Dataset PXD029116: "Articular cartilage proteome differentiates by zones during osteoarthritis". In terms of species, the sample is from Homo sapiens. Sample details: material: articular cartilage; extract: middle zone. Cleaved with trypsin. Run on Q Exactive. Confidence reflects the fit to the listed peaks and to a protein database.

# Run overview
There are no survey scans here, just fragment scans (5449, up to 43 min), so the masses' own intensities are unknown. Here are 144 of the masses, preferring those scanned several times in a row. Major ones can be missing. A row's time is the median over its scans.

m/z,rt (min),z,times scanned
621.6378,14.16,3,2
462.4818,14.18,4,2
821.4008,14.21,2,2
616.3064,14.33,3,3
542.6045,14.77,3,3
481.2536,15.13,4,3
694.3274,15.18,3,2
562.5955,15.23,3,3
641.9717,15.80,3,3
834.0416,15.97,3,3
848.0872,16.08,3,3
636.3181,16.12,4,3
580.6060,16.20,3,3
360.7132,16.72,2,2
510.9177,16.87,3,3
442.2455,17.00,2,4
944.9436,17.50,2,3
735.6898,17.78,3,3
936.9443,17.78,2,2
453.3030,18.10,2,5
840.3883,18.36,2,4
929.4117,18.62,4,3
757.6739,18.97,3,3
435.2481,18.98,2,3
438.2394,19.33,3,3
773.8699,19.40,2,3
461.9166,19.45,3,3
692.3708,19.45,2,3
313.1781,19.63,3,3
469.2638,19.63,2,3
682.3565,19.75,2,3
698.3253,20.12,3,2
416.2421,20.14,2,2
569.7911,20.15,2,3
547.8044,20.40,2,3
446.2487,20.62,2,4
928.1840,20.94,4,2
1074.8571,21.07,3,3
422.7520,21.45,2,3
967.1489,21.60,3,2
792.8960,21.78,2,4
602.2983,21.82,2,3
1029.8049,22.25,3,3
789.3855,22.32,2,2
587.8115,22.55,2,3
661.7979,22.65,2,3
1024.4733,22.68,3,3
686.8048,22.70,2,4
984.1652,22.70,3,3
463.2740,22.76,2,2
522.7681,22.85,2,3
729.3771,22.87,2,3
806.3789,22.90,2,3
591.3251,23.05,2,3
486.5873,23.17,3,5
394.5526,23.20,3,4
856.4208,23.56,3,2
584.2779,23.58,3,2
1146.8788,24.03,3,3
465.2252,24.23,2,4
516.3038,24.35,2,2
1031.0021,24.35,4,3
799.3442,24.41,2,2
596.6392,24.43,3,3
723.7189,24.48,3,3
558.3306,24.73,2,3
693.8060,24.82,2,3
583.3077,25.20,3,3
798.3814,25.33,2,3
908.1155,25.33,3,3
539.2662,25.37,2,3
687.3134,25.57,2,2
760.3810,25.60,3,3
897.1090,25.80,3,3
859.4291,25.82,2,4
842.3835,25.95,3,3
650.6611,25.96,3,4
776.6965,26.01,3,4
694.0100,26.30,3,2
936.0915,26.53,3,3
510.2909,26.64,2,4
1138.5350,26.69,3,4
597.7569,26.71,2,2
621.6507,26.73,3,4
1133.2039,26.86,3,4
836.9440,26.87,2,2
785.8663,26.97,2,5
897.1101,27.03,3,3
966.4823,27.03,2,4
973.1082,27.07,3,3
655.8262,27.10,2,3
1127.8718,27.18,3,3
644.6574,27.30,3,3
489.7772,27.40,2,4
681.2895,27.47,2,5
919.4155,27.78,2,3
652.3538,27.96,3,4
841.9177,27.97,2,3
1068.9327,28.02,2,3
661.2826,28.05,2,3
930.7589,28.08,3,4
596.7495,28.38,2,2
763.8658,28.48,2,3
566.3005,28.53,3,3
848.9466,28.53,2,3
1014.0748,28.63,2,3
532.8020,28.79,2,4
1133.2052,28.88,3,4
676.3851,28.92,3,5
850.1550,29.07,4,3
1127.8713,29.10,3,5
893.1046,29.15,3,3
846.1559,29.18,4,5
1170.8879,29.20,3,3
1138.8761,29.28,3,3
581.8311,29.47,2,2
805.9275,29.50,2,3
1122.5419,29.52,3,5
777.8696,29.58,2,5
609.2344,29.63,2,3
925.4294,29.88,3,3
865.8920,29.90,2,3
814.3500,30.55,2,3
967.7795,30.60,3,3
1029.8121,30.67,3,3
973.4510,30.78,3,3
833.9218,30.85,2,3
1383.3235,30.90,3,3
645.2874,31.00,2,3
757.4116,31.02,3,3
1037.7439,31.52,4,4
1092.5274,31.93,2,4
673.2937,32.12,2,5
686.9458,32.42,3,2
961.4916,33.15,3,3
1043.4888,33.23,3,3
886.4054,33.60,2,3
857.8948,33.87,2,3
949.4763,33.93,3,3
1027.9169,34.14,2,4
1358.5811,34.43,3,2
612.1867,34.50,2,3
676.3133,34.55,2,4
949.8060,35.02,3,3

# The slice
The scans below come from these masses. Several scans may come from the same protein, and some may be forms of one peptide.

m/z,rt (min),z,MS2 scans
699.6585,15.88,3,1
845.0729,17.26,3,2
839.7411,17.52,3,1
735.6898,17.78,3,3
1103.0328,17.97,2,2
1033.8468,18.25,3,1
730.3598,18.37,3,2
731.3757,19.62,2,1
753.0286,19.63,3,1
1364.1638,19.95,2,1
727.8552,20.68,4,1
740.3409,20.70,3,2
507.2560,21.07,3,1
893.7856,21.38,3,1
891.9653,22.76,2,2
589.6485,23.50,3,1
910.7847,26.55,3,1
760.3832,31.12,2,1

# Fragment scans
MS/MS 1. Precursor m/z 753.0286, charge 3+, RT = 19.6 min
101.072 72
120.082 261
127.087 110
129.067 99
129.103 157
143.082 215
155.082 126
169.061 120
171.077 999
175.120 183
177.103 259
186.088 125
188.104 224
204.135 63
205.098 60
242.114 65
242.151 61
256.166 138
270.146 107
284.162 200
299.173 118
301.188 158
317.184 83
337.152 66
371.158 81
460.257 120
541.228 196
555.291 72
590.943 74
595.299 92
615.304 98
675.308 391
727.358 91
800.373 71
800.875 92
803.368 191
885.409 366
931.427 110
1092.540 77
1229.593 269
Ions assigned:
175.120  y1 +R
675.308  y7
803.368  y9 +GA
931.427  y10 +Q
1229.593  y13 +P[+15.9949]GK
615.304  y13(2+)
800.373  y17(2+)
885.409  y19(2+) +P[+15.9949]G
205.098  b2 +GF
177.103  a2
242.114  GPS internal
284.162  P[+15.9949]GL internal
299.173  P[+15.9949]GK internal
371.158  PSGE internal
541.228  P[+15.9949]GPSGE internal
555.291  P[+15.9949]GKQGA internal
101.072  imm(Q)
120.082  imm(F)
800.875  y17(2+) isotope
First choice: GFP[+15.9949]GLP[+15.9949]GPSGEP[+15.9949]GKQGAP[+15.9949]GASGDR
P(correct): 0.40
Competing matches: other (prob. 0.60)

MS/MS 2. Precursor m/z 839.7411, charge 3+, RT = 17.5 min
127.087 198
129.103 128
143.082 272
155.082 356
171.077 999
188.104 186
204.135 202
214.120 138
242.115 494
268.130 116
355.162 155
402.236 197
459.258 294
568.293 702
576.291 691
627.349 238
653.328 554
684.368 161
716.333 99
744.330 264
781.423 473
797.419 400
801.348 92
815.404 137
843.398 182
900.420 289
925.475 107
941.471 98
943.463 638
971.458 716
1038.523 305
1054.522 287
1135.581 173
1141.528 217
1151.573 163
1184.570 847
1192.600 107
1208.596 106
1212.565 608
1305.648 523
Ions assigned:
204.135  y2 +GK
402.236  y4 +PT
459.258  y5 +G
627.349  y7 +PA
684.368  y8 +G
797.419  y9 +P[+15.9949]
941.471  y11 +GS
1054.522  y12 +P[+15.9949]
1151.573  y13 +P
576.291  y13(2+)
1208.596  y14 +G
1305.648  y15 +P
653.328  y15(2+)
744.330  b8
843.398  b9 +V
900.420  b10 +G
971.458  b11 +A
1141.528  b13 +P[+15.9949]G
1212.565  b14 +A
129.103  y1-H2O
716.333  a8
815.404  a9
943.463  a11
1184.570  a14
127.087  PG-CO internal
143.082  P[+15.9949]G-CO internal
155.082  PG internal
171.077  P[+15.9949]G internal
242.115  GAP[+15.9949] internal
268.130  GPP[+15.9949] internal
355.162  PP[+15.9949]GS internal
First choice: GDRGETGAVGAP[+15.9949]GAPGPP[+15.9949]GSP[+15.9949]GPAGPTGK
P(correct): 0.30
Competing matches: GDRGETGAVGAP[+15.9949]GAP[+15.9949]GPPGSP[+15.9949]GPAGPTGK (prob. 0.20); GDRGETGAVGAP[+15.9949]GAP[+15.9949]GPP[+15.9949]GSPGPAGPTGK (prob. 0.20); other (prob. 0.30)
The doubt is over which residue is modified.

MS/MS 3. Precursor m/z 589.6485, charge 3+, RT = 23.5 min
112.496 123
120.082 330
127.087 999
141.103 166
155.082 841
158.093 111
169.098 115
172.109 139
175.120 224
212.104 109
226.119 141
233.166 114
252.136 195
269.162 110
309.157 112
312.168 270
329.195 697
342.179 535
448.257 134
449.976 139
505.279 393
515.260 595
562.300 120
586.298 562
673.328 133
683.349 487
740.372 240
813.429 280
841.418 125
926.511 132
Ions assigned:
175.120  y1 +R
329.195  y3 +PG
515.260  y5 +GE
586.298  y6 +A
683.349  y7 +P
342.179  y7(2+)
740.372  y8 +G
841.418  y9 +T
155.082  b2 +GP
252.136  b3 +P
309.157  b4 +G
505.279  b6 +PV
562.300  b7 +G
813.429  b10 +PPG
926.511  b11 +L
158.093  y1-NH3
312.168  y3-NH3
127.087  a2
141.103  PA-CO internal
169.098  PA internal
226.119  GPA internal
448.257  PPGPV internal
First choice: GPPGPVGPPGLTGPAGEPGR
P(correct): 0.98

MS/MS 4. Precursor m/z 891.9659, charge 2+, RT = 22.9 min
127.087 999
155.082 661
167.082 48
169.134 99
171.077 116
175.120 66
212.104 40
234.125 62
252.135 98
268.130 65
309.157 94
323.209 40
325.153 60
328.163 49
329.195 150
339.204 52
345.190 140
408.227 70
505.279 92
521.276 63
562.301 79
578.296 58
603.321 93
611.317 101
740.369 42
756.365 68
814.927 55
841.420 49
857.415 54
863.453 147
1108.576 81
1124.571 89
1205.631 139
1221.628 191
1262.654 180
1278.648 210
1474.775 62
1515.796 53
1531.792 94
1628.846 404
Compared with scan 3, the neutral mass is about 15.99 Da heavier. Recurring here: scan 3's b2, b3, b4, b6, b7 and y1. Moved by the same mass: scan 3's y3 to 345.190, y8 to 756.365, y9 to 857.415.
Ions assigned:
175.120  y1 +R
345.190  y3 +P[+15.9949]G
756.365  y8
857.415  y9 +T
1124.571  y12 +PGL
1221.628  y13 +P
611.317  y13(2+)
1278.648  y14 +G
1474.775  y16 +PV
1531.792  y17 +G
1628.846  y18 +P
814.927  y18(2+)
863.453  y19(2+) +P
155.082  b2 +GP
252.135  b3 +P
309.157  b4 +G
505.279  b6 +PV
562.301  b7 +G
328.163  y3-NH3
234.125  b3-H2O
127.087  a2
171.077  P[+15.9949]G internal
408.227  PGPVG internal
First choice: GPPGPVGPPGLTGPAGEP[+15.9949]GR
P(correct): 0.70
Competing matches: GPPGPVGPP[+15.9949]GLTGPAGEPGR (prob. 0.05); other (prob. 0.25)
The doubt is over which residue is modified.

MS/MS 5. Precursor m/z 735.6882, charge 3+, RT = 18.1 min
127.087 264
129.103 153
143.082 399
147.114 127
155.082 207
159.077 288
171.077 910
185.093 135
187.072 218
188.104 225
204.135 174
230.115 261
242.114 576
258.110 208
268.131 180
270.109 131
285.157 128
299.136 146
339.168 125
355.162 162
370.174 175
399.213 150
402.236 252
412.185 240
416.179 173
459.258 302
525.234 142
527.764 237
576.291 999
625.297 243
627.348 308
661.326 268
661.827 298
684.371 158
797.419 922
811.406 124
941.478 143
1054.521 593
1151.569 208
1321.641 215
Ions assigned:
147.114  y1 +K
204.135  y2 +G
402.236  y4 +PT
459.258  y5 +G
627.348  y7 +PA
684.371  y8 +G
797.419  y9 +P[+15.9949]
399.213  y9(2+)
941.478  y11 +GS
1054.521  y12 +P[+15.9949]
527.764  y12(2+)
1151.569  y13 +P
576.291  y13(2+)
1321.641  y15 +P[+15.9949]G
661.326  y15(2+)
187.072  b2 +GE
416.179  b5 +TGA
129.103  y1-H2O
270.109  b3-H2O
625.297  b8-H2O
159.077  a2
127.087  GP-CO internal
143.082  P[+15.9949]G-CO internal
155.082  GP internal
171.077  P[+15.9949]G internal
185.093  AP[+15.9949] internal
230.115  TGA internal
242.114  GAP[+15.9949] internal
258.110  P[+15.9949]GS internal
268.131  P[+15.9949]GP internal
285.157  GAVG internal
299.136  GAP[+15.9949]G internal
339.168  AP[+15.9949]GP internal
355.162  P[+15.9949]GAP[+15.9949] internal
412.185  P[+15.9949]GAP[+15.9949]G internal
525.234  P[+15.9949]GPP[+15.9949]GS internal
661.827  y15(2+) isotope
First choice: GETGAVGAP[+15.9949]GAP[+15.9949]GPP[+15.9949]GSP[+15.9949]GPAGPTGK
P(correct): 0.70
Competing matches: other (prob. 0.30)

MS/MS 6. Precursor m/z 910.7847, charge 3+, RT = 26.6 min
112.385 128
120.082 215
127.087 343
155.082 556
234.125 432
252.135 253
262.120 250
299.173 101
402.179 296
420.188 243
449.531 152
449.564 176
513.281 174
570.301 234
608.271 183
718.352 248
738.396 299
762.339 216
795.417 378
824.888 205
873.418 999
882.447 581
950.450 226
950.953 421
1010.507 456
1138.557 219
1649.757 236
Ions assigned:
513.281  y5
570.301  y6 +G
738.396  y8 +PA
795.417  y9 +G
882.447  y10 +S
1010.507  y12 +GA
1138.557  y13 +Q
824.888  y19(2+)
873.418  y20(2+) +P
950.450  y22(2+) +PG
262.120  b2 +[+57.0215]-GF
420.188  b4 +TG
718.352  b7 +LQG
402.179  b4-H2O
234.125  a2
127.087  PG-CO internal
155.082  PG internal
252.135  PGP internal
299.173  GLQ internal
120.082  imm(F)
950.953  y22(2+) isotope
First choice: [+57.0215]-GFTGLQGLPGPPGPSGDQGASGPAGPSGPR
P(correct): 0.35
Competing matches: other (prob. 0.65)

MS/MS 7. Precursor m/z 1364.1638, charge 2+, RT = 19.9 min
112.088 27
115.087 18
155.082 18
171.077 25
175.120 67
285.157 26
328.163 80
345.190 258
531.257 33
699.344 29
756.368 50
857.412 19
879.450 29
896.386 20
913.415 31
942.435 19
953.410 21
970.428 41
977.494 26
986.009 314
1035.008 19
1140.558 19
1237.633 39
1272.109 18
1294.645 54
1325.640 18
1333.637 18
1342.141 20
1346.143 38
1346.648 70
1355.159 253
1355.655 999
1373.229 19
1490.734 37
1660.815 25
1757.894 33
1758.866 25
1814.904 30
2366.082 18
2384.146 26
Ions assigned:
175.120  y1 +R
345.190  y3 +P[+15.9949]G
531.257  y5 +GE
699.344  y7 +PA
756.368  y8 +G
857.412  y9 +T
1140.558  y12 +P[+15.9949]GL
1237.633  y13 +P
1294.645  y14 +G
1660.815  y18
1757.894  y19 +P
879.450  y19(2+)
1814.904  y20 +G
986.009  y21(2+) +R
913.415  b10
970.428  b11 +G
328.163  y3-NH3
977.494  y21-NH3(2+)
1035.008  y22-NH3(2+)
896.386  b10-NH3
953.410  b11-NH3
2366.082  b27-NH3
1355.159  prec-H2O(2+)
1355.655  prec-NH3(2+)
155.082  GP internal
171.077  P[+15.9949]G internal
112.088  imm(R-NH3)
First choice: QGAP[+15.9949]GASGDRGPP[+15.9949]GPVGPP[+15.9949]GLTGPAGEP[+15.9949]GR
P(correct): 0.30
Competing matches: other (prob. 0.70)

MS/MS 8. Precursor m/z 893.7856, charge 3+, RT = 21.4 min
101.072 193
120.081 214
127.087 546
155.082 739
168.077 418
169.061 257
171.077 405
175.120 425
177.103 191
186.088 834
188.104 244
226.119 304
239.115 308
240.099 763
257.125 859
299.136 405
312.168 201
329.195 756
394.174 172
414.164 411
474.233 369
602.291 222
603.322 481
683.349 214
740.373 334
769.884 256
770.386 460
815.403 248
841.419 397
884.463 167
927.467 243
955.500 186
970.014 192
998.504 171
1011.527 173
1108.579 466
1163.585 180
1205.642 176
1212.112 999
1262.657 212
Ions assigned:
175.120  y1 +R
329.195  y3 +PG
683.349  y7
740.373  y8 +G
841.419  y9 +T
1011.527  y11 +GL
1108.579  y12 +P
1205.642  y13 +P
603.322  y13(2+)
1262.657  y14 +G
970.014  y21(2+)
1163.585  y26(2+)
1212.112  y27(2+) +P
186.088  b2 +QG
257.125  b3 +A
312.168  y3-NH3
168.077  b2-H2O
169.061  b2-NH3
239.115  b3-H2O
240.099  b3-NH3
394.174  b5-NH3
101.072  a1
127.087  PG-CO internal
155.082  PG internal
171.077  P[+15.9949]G internal
226.119  GAP internal
First choice: QGAPGASGDRGPP[+15.9949]GPVGPPGLTGPAGEPGR
P(correct): 0.30
Competing matches: other (prob. 0.70)

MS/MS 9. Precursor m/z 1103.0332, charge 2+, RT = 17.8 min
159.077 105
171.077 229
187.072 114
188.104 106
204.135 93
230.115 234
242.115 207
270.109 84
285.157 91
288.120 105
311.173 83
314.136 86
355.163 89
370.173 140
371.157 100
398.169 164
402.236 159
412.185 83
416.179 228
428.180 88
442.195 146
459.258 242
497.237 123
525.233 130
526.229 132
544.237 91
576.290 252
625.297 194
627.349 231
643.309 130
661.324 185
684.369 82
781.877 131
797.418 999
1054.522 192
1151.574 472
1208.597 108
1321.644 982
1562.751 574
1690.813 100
Ions assigned:
204.135  y2 +GK
402.236  y4 +PT
459.258  y5 +G
627.349  y7 +PA
684.369  y8 +G
797.418  y9 +P[+15.9949]
1054.522  y12 +P[+15.9949]GS
1151.574  y13 +P
576.290  y13(2+)
1208.597  y14 +G
1321.644  y15 +P[+15.9949]
661.324  y15(2+)
1562.751  y18 +P[+15.9949]GA
781.877  y18(2+)
1690.813  y20 +GA
187.072  b2 +GE
288.120  b3 +T
416.179  b5 +GA
643.309  b8 +VGA
270.109  b3-H2O
398.169  b5-H2O
497.237  b6-H2O
625.297  b8-H2O
159.077  a2
171.077  P[+15.9949]G internal
230.115  TGA internal
242.115  GAP[+15.9949] internal
285.157  GAVG internal
355.163  P[+15.9949]GAP[+15.9949] internal
371.157  P[+15.9949]GSP[+15.9949] internal
412.185  P[+15.9949]GAP[+15.9949]G internal
428.180  P[+15.9949]GSP[+15.9949]G internal
525.233  P[+15.9949]GPP[+15.9949]GS internal
First choice: GETGAVGAP[+15.9949]GAP[+15.9949]GPP[+15.9949]GSP[+15.9949]GPAGPTGK
P(correct): 0.70
Competing matches: other (prob. 0.30)

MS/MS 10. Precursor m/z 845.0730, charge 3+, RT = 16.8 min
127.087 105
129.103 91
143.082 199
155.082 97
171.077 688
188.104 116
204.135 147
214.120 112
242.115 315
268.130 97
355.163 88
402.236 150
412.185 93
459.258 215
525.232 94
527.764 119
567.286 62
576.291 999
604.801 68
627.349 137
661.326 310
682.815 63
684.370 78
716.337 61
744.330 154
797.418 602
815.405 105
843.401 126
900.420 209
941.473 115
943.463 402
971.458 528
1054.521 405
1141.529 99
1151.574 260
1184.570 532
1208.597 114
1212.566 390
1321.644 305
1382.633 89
Ions assigned:
204.135  y2 +GK
402.236  y4 +PT
459.258  y5 +G
627.349  y7 +PA
684.370  y8 +G
797.418  y9 +P[+15.9949]
941.473  y11 +GS
1054.521  y12 +P[+15.9949]
527.764  y12(2+)
1151.574  y13 +P
576.291  y13(2+)
1208.597  y14 +G
604.801  y14(2+)
1321.644  y15 +P[+15.9949]
661.326  y15(2+)
744.330  b8
843.401  b9 +V
900.420  b10 +G
971.458  b11 +A
1141.529  b13 +P[+15.9949]G
1212.566  b14 +A
1382.633  b16 +P[+15.9949]G
129.103  y1-H2O
567.286  y13-H2O(2+)
682.815  b16-H2O(2+)
716.337  a8
815.405  a9
943.463  a11
1184.570  a14
127.087  GP-CO internal
143.082  P[+15.9949]G-CO internal
155.082  GP internal
171.077  P[+15.9949]G internal
242.115  GAP[+15.9949] internal
268.130  P[+15.9949]GP internal
355.163  P[+15.9949]GAP[+15.9949] internal
412.185  P[+15.9949]GAP[+15.9949]G internal
525.232  P[+15.9949]GPP[+15.9949]GS internal
First choice: GDRGETGAVGAP[+15.9949]GAP[+15.9949]GPP[+15.9949]GSP[+15.9949]GPAGPTGK
P(correct): 0.75
Competing matches: other (prob. 0.25)

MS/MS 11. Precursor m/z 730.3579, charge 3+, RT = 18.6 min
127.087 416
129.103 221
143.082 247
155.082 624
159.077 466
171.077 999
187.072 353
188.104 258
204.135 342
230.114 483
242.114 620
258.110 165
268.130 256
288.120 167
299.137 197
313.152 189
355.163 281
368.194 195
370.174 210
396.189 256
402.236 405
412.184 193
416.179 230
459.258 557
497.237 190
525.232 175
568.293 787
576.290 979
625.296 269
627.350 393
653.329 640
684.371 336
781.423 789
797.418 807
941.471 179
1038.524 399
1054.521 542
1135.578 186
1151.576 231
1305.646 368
Ions assigned:
204.135  y2 +GK
402.236  y4 +PT
459.258  y5 +G
627.350  y7 +PA
684.371  y8 +G
797.418  y9 +P[+15.9949]
941.471  y11 +GS
1038.524  y12 +P
1135.578  y13 +P
568.293  y13(2+)
1305.646  y15 +P[+15.9949]G
653.329  y15(2+)
187.072  b2 +GE
288.120  b3 +T
416.179  b5 +GA
129.103  y1-H2O
497.237  b6-H2O
625.296  b8-H2O
159.077  a2
127.087  GP-CO internal
143.082  P[+15.9949]G-CO internal
155.082  GP internal
171.077  P[+15.9949]G internal
230.114  TGA internal
242.114  GAP[+15.9949] internal
258.110  GSP[+15.9949] internal
268.130  P[+15.9949]GP internal
299.137  GAP[+15.9949]G internal
313.152  AP[+15.9949]GA internal
355.163  P[+15.9949]GAP[+15.9949] internal
396.189  P[+15.9949]GPAG internal
412.184  P[+15.9949]GAP[+15.9949]G internal
First choice: GETGAVGAP[+15.9949]GAP[+15.9949]GPPGSP[+15.9949]GPAGPTGK
P(correct): 0.20
Competing matches: GETGAVGAP[+15.9949]GAPGPP[+15.9949]GSP[+15.9949]GPAGPTGK (prob. 0.15); other (prob. 0.65)
The doubt is over which residue is modified.

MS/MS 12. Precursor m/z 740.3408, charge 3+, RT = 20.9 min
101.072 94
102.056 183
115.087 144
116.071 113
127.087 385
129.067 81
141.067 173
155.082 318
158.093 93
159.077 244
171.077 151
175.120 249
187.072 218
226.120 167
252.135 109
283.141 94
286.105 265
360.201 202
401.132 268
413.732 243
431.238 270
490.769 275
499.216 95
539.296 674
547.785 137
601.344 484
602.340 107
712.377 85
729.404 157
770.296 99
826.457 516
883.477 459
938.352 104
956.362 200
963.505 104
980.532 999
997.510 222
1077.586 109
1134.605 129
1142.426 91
Ions assigned:
175.120  y1 +R
360.201  y3 +GQ
431.238  y4 +A
601.344  y6 +GL
729.404  y7 +Q
826.457  y8 +P
413.732  y8(2+)
883.477  y9 +G
980.532  y10 +P
490.769  y10(2+)
1077.586  y11 +P
539.296  y11(2+)
1134.605  y12 +G
187.072  b2 +GE
956.362  b11
1142.426  b13 +EG
158.093  y1-NH3
712.377  y7-NH3
963.505  y10-NH3
938.352  b11-H2O
159.077  a2
127.087  GP-CO internal
129.067  GA internal
155.082  GP internal
171.077  P[+15.9949]G internal
226.120  PQ internal
252.135  GPP internal
283.141  GPQ internal
286.105  P[+15.9949]GD internal
401.132  P[+15.9949]GDD internal
499.216  PSGAEG internal
101.072  imm(Q)
102.056  imm(E)
First choice: GEP[+15.9949]GDDGPSGAEGPPGPQGLAGQR
P(correct): 0.60
Competing matches: other (prob. 0.40)

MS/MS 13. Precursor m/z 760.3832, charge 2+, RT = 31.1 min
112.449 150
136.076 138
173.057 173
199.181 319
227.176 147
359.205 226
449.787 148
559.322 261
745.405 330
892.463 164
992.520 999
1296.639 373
Ions assigned:
992.520  y10
173.057  b2 +DG
First choice: DGANGIP[+15.9949]GP[+15.9949]IGPP[+15.9949]GPR
P(correct): 0.10
Competing matches: DGANGIP[+15.9949]GPIGP[+15.9949]P[+15.9949]GPR (prob. 0.10); DGANGIP[+15.9949]GPIGPP[+15.9949]GP[+15.9949]R (prob. 0.10); other (prob. 0.70)
The doubt is over which residue is modified.

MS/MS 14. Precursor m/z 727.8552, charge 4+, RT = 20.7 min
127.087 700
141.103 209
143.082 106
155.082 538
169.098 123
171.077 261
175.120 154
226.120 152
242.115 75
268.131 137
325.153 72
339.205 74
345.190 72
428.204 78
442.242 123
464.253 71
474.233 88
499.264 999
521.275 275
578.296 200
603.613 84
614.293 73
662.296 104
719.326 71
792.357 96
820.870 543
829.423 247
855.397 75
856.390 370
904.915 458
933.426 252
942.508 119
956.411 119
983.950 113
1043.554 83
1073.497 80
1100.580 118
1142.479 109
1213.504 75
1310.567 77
Ions assigned:
175.120  y1 +R
345.190  y3 +P[+15.9949]G
442.242  y4 +P
499.264  y5 +G
614.293  y6 +D
855.397  y9 +P[+15.9949]GA
428.204  y9(2+)
792.357  y16(2+)
820.870  y17(2+) +G
856.390  y18(2+) +A
904.915  y19(2+) +P
603.613  y19(3+)
933.426  y20(2+) +G
983.950  y21(2+) +T
155.082  b2 +GP
268.131  b3 +P[+15.9949]
325.153  b4 +G
521.275  b6 +PV
578.296  b7 +G
829.423  b10 +PPG
942.508  b11 +L
1043.554  b12 +T
1100.580  b13 +G
719.326  y15-NH3(2+)
127.087  a2
141.103  PA-CO internal
143.082  P[+15.9949]G-CO internal
169.098  PA internal
171.077  P[+15.9949]G internal
226.120  GPA internal
242.115  P[+15.9949]GA internal
464.253  PP[+15.9949]GPV internal
First choice: GPP[+15.9949]GPVGPPGLTGPAGEP[+15.9949]GREGSP[+15.9949]GADGPP[+15.9949]GR
P(correct): 0.65
Competing matches: GP[+15.9949]PGPVGPPGLTGPAGEP[+15.9949]GREGSP[+15.9949]GADGPP[+15.9949]GR (prob. 0.05); other (prob. 0.30)
The doubt is over which residue is modified.

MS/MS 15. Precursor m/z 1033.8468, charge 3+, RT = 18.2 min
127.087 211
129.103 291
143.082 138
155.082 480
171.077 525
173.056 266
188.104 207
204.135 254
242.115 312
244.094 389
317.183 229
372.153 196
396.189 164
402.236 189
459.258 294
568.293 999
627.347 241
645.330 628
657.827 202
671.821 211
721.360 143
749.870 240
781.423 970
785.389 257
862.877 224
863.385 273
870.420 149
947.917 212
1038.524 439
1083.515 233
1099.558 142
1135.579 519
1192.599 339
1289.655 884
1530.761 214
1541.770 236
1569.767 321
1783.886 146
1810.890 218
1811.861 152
Ions assigned:
204.135  y2 +GK
402.236  y4 +PT
459.258  y5 +G
627.347  y7 +PA
781.423  y9 +PG
1038.524  y12 +P[+15.9949]GS
1135.579  y13 +P
568.293  y13(2+)
1192.599  y14 +G
1289.655  y15 +P
645.330  y15(2+)
1530.761  y18 +P[+15.9949]GA
173.056  b2 +DG
244.094  b3 +A
372.153  b5 +AG
671.821  b15(2+)
721.360  b16(2+) +V
749.870  b17(2+) +G
1569.767  b18 +A
785.389  b18(2+)
870.420  b20(2+) +P[+15.9949]G
1810.890  b21 +A
129.103  y1-H2O
1541.770  a18
127.087  PG-CO internal
143.082  AA internal
155.082  PG internal
171.077  P[+15.9949]G internal
242.115  GAP[+15.9949] internal
396.189  P[+15.9949]GAPG internal
First choice: DGAAGVKGDRGETGAVGAP[+15.9949]GAPGPP[+15.9949]GSPGPAGPTGK
P(correct): 0.40
Competing matches: other (prob. 0.60)

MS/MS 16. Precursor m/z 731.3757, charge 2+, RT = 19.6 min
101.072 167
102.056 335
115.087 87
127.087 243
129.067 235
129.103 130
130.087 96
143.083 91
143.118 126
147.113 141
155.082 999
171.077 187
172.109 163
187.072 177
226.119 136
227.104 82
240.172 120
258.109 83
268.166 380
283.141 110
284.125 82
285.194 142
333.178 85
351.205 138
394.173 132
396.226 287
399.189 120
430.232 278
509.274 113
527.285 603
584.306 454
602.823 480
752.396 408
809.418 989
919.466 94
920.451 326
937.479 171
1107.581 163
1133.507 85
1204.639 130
Ions assigned:
147.113  y1 +K
333.178  y3 +GE
430.232  y4 +P
527.285  y5 +P
584.306  y6 +G
752.396  y8 +PA
809.418  y9 +G
937.479  y10 +Q
1107.581  y12 +GL
1204.639  y13 +P
602.823  y13(2+)
129.067  b2 +AG
258.109  b3 +E
129.103  y1-H2O
130.087  y1-NH3
509.274  y5-H2O
919.466  y10-H2O
920.451  y10-NH3
394.173  b5-H2O
101.072  a2
127.087  PG-CO internal
155.082  PG internal
187.072  GE internal
226.119  GPA internal
227.104  EP internal
268.166  PGL internal
283.141  QGP internal
284.125  GEP internal
396.226  PGLQ internal
102.056  imm(E)
First choice: AGEPGLQGPAGPPGEK
P(correct): 0.99

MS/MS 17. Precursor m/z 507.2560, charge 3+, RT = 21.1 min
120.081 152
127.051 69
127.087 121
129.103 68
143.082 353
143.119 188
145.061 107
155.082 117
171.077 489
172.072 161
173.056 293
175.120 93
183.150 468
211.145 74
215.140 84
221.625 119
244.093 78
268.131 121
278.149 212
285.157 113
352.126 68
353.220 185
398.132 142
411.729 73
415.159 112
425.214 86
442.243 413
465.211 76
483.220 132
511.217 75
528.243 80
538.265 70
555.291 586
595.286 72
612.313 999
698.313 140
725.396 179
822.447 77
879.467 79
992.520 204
Ions assigned:
175.120  y1 +R
442.243  y4 +P[+15.9949]GP
221.625  y4(2+)
555.291  y5 +P[+15.9949]
278.149  y5(2+)
612.313  y6 +G
725.396  y7 +I
822.447  y8 +P
411.729  y8(2+)
879.467  y9 +G
992.520  y10 +P[+15.9949]
173.056  b2 +DG
244.093  b3 +A
415.159  b5 +NG
528.243  b6 +I
698.313  b8 +P[+15.9949]G
425.214  y4-NH3
538.265  y5-NH3
595.286  y6-NH3
398.132  b5-NH3
511.217  b6-NH3
145.061  a2
127.087  GP-CO internal
143.082  P[+15.9949]G-CO internal
155.082  GP internal
171.077  P[+15.9949]G internal
172.072  NG internal
183.150  PI-CO internal
211.145  PI internal
268.131  P[+15.9949]GP internal
285.157  NGI internal
First choice: DGANGIP[+15.9949]GPIGP[+15.9949]P[+15.9949]GPR
P(correct): 0.70
Competing matches: other (prob. 0.30)

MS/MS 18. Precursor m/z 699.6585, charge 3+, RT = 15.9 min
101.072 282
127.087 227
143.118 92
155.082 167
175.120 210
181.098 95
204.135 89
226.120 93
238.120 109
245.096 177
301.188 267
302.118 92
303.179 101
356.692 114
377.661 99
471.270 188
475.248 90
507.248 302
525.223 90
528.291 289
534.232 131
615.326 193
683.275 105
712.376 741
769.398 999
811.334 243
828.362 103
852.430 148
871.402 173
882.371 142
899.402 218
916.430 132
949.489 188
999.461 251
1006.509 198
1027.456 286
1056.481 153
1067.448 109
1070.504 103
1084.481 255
Ions assigned:
175.120  y1 +R
303.179  y3 +GA
471.270  y5 +PA
528.291  y6 +G
615.326  y7 +S
712.376  y8 +P
356.692  y8(2+)
769.398  y9 +G
916.430  y10 +M[+15.9949]
507.248  y11(2+) +P
1070.504  y12 +G
828.362  b8
899.402  b9 +A
1027.456  b10 +Q
1084.481  b11 +G
852.430  y10-CH4SO
949.489  y11-CH4SO
475.248  y11-CH4SO(2+)
1006.509  y12-CH4SO
683.275  b6-NH3
377.661  b7-NH3(2+)
811.334  b8-NH3
882.371  b9-NH3
1067.448  b11-NH3
534.232  b11-NH3(2+)
871.402  a9
999.461  a10
1056.481  a11
127.087  GP-CO internal
155.082  GP internal
226.120  GPA internal
245.096  PM[+15.9949] internal
302.118  GPM[+15.9949] internal
101.072  imm(Q)
First choice: [+57.0215]-QGDRGEAGAQGPM[+15.9949]GPSGPAGAR
P(correct): 0.50
Competing matches: [+57.0215]-QGDRGEAGAQGP[+15.9949]MGPSGPAGAR (prob. 0.10); other (prob. 0.40)
The doubt is over which residue is modified.

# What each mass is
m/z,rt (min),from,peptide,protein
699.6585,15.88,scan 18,[+57.0215]-QGDRGEAGAQGPM[+15.9949]GPSGPAGAR (uncertain),"COL2A1, if the peptide is right"
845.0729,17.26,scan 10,GDRGETGAVGAP[+15.9949]GAP[+15.9949]GPP[+15.9949]GSP[+15.9949]GPAGPTGK (uncertain),"COL2A1, if the peptide is right"
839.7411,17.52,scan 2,GDRGETGAVGAP[+15.9949]GAPGPP[+15.9949]GSP[+15.9949]GPAGPTGK (only a guess),"COL2A1, if the peptide is right"
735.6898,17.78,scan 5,GETGAVGAP[+15.9949]GAP[+15.9949]GPP[+15.9949]GSP[+15.9949]GPAGPTGK (uncertain),"COL2A1, if the peptide is right"
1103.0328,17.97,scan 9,GETGAVGAP[+15.9949]GAP[+15.9949]GPP[+15.9949]GSP[+15.9949]GPAGPTGK (uncertain),"COL2A1, if the peptide is right"
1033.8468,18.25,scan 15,DGAAGVKGDRGETGAVGAP[+15.9949]GAPGPP[+15.9949]GSPGPAGPTGK (only a guess),"COL2A1, if the peptide is right"
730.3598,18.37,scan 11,GETGAVGAP[+15.9949]GAP[+15.9949]GPPGSP[+15.9949]GPAGPTGK (only a guess),"COL2A1, if the peptide is right"
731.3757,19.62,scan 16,AGEPGLQGPAGPPGEK,COL2A1
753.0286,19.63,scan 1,GFP[+15.9949]GLP[+15.9949]GPSGEP[+15.9949]GKQGAP[+15.9949]GASGDR (only a guess),"COL2A1, if the peptide is right"
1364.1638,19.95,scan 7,QGAP[+15.9949]GASGDRGPP[+15.9949]GPVGPP[+15.9949]GLTGPAGEP[+15.9949]GR (only a guess),"COL2A1, if the peptide is right"
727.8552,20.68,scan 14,GPP[+15.9949]GPVGPPGLTGPAGEP[+15.9949]GREGSP[+15.9949]GADGPP[+15.9949]GR (uncertain),"COL2A1, if the peptide is right"
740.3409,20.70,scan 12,GEP[+15.9949]GDDGPSGAEGPPGPQGLAGQR (uncertain),"COL2A1, if the peptide is right"
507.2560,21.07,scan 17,DGANGIP[+15.9949]GPIGP[+15.9949]P[+15.9949]GPR (uncertain),"COL2A1, if the peptide is right"
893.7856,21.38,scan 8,QGAPGASGDRGPP[+15.9949]GPVGPPGLTGPAGEPGR (only a guess),"COL2A1, if the peptide is right"
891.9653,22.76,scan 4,GPPGPVGPPGLTGPAGEP[+15.9949]GR (uncertain),"COL2A1, if the peptide is right"
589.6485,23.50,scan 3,GPPGPVGPPGLTGPAGEPGR,COL2A1
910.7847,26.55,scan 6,[+57.0215]-GFTGLQGLPGPPGPSGDQGASGPAGPSGPR (only a guess),"COL2A1, if the peptide is right"
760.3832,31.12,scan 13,DGANGIP[+15.9949]GP[+15.9949]IGPP[+15.9949]GPR (only a guess),"COL2A1, if the peptide is right"

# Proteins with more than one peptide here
- Scans 3 and 16: 2 peptides of Collagen alpha-1(II) chain (COL2A1, P02458). These scans cover residues 941-956 and 1017-1036 of its 1487 residues. Scans 1, 2, 4, 5, 6, 7, 8, 9, 10, 11, 12, 13, 14, 15, 17 and 18 may belong here too.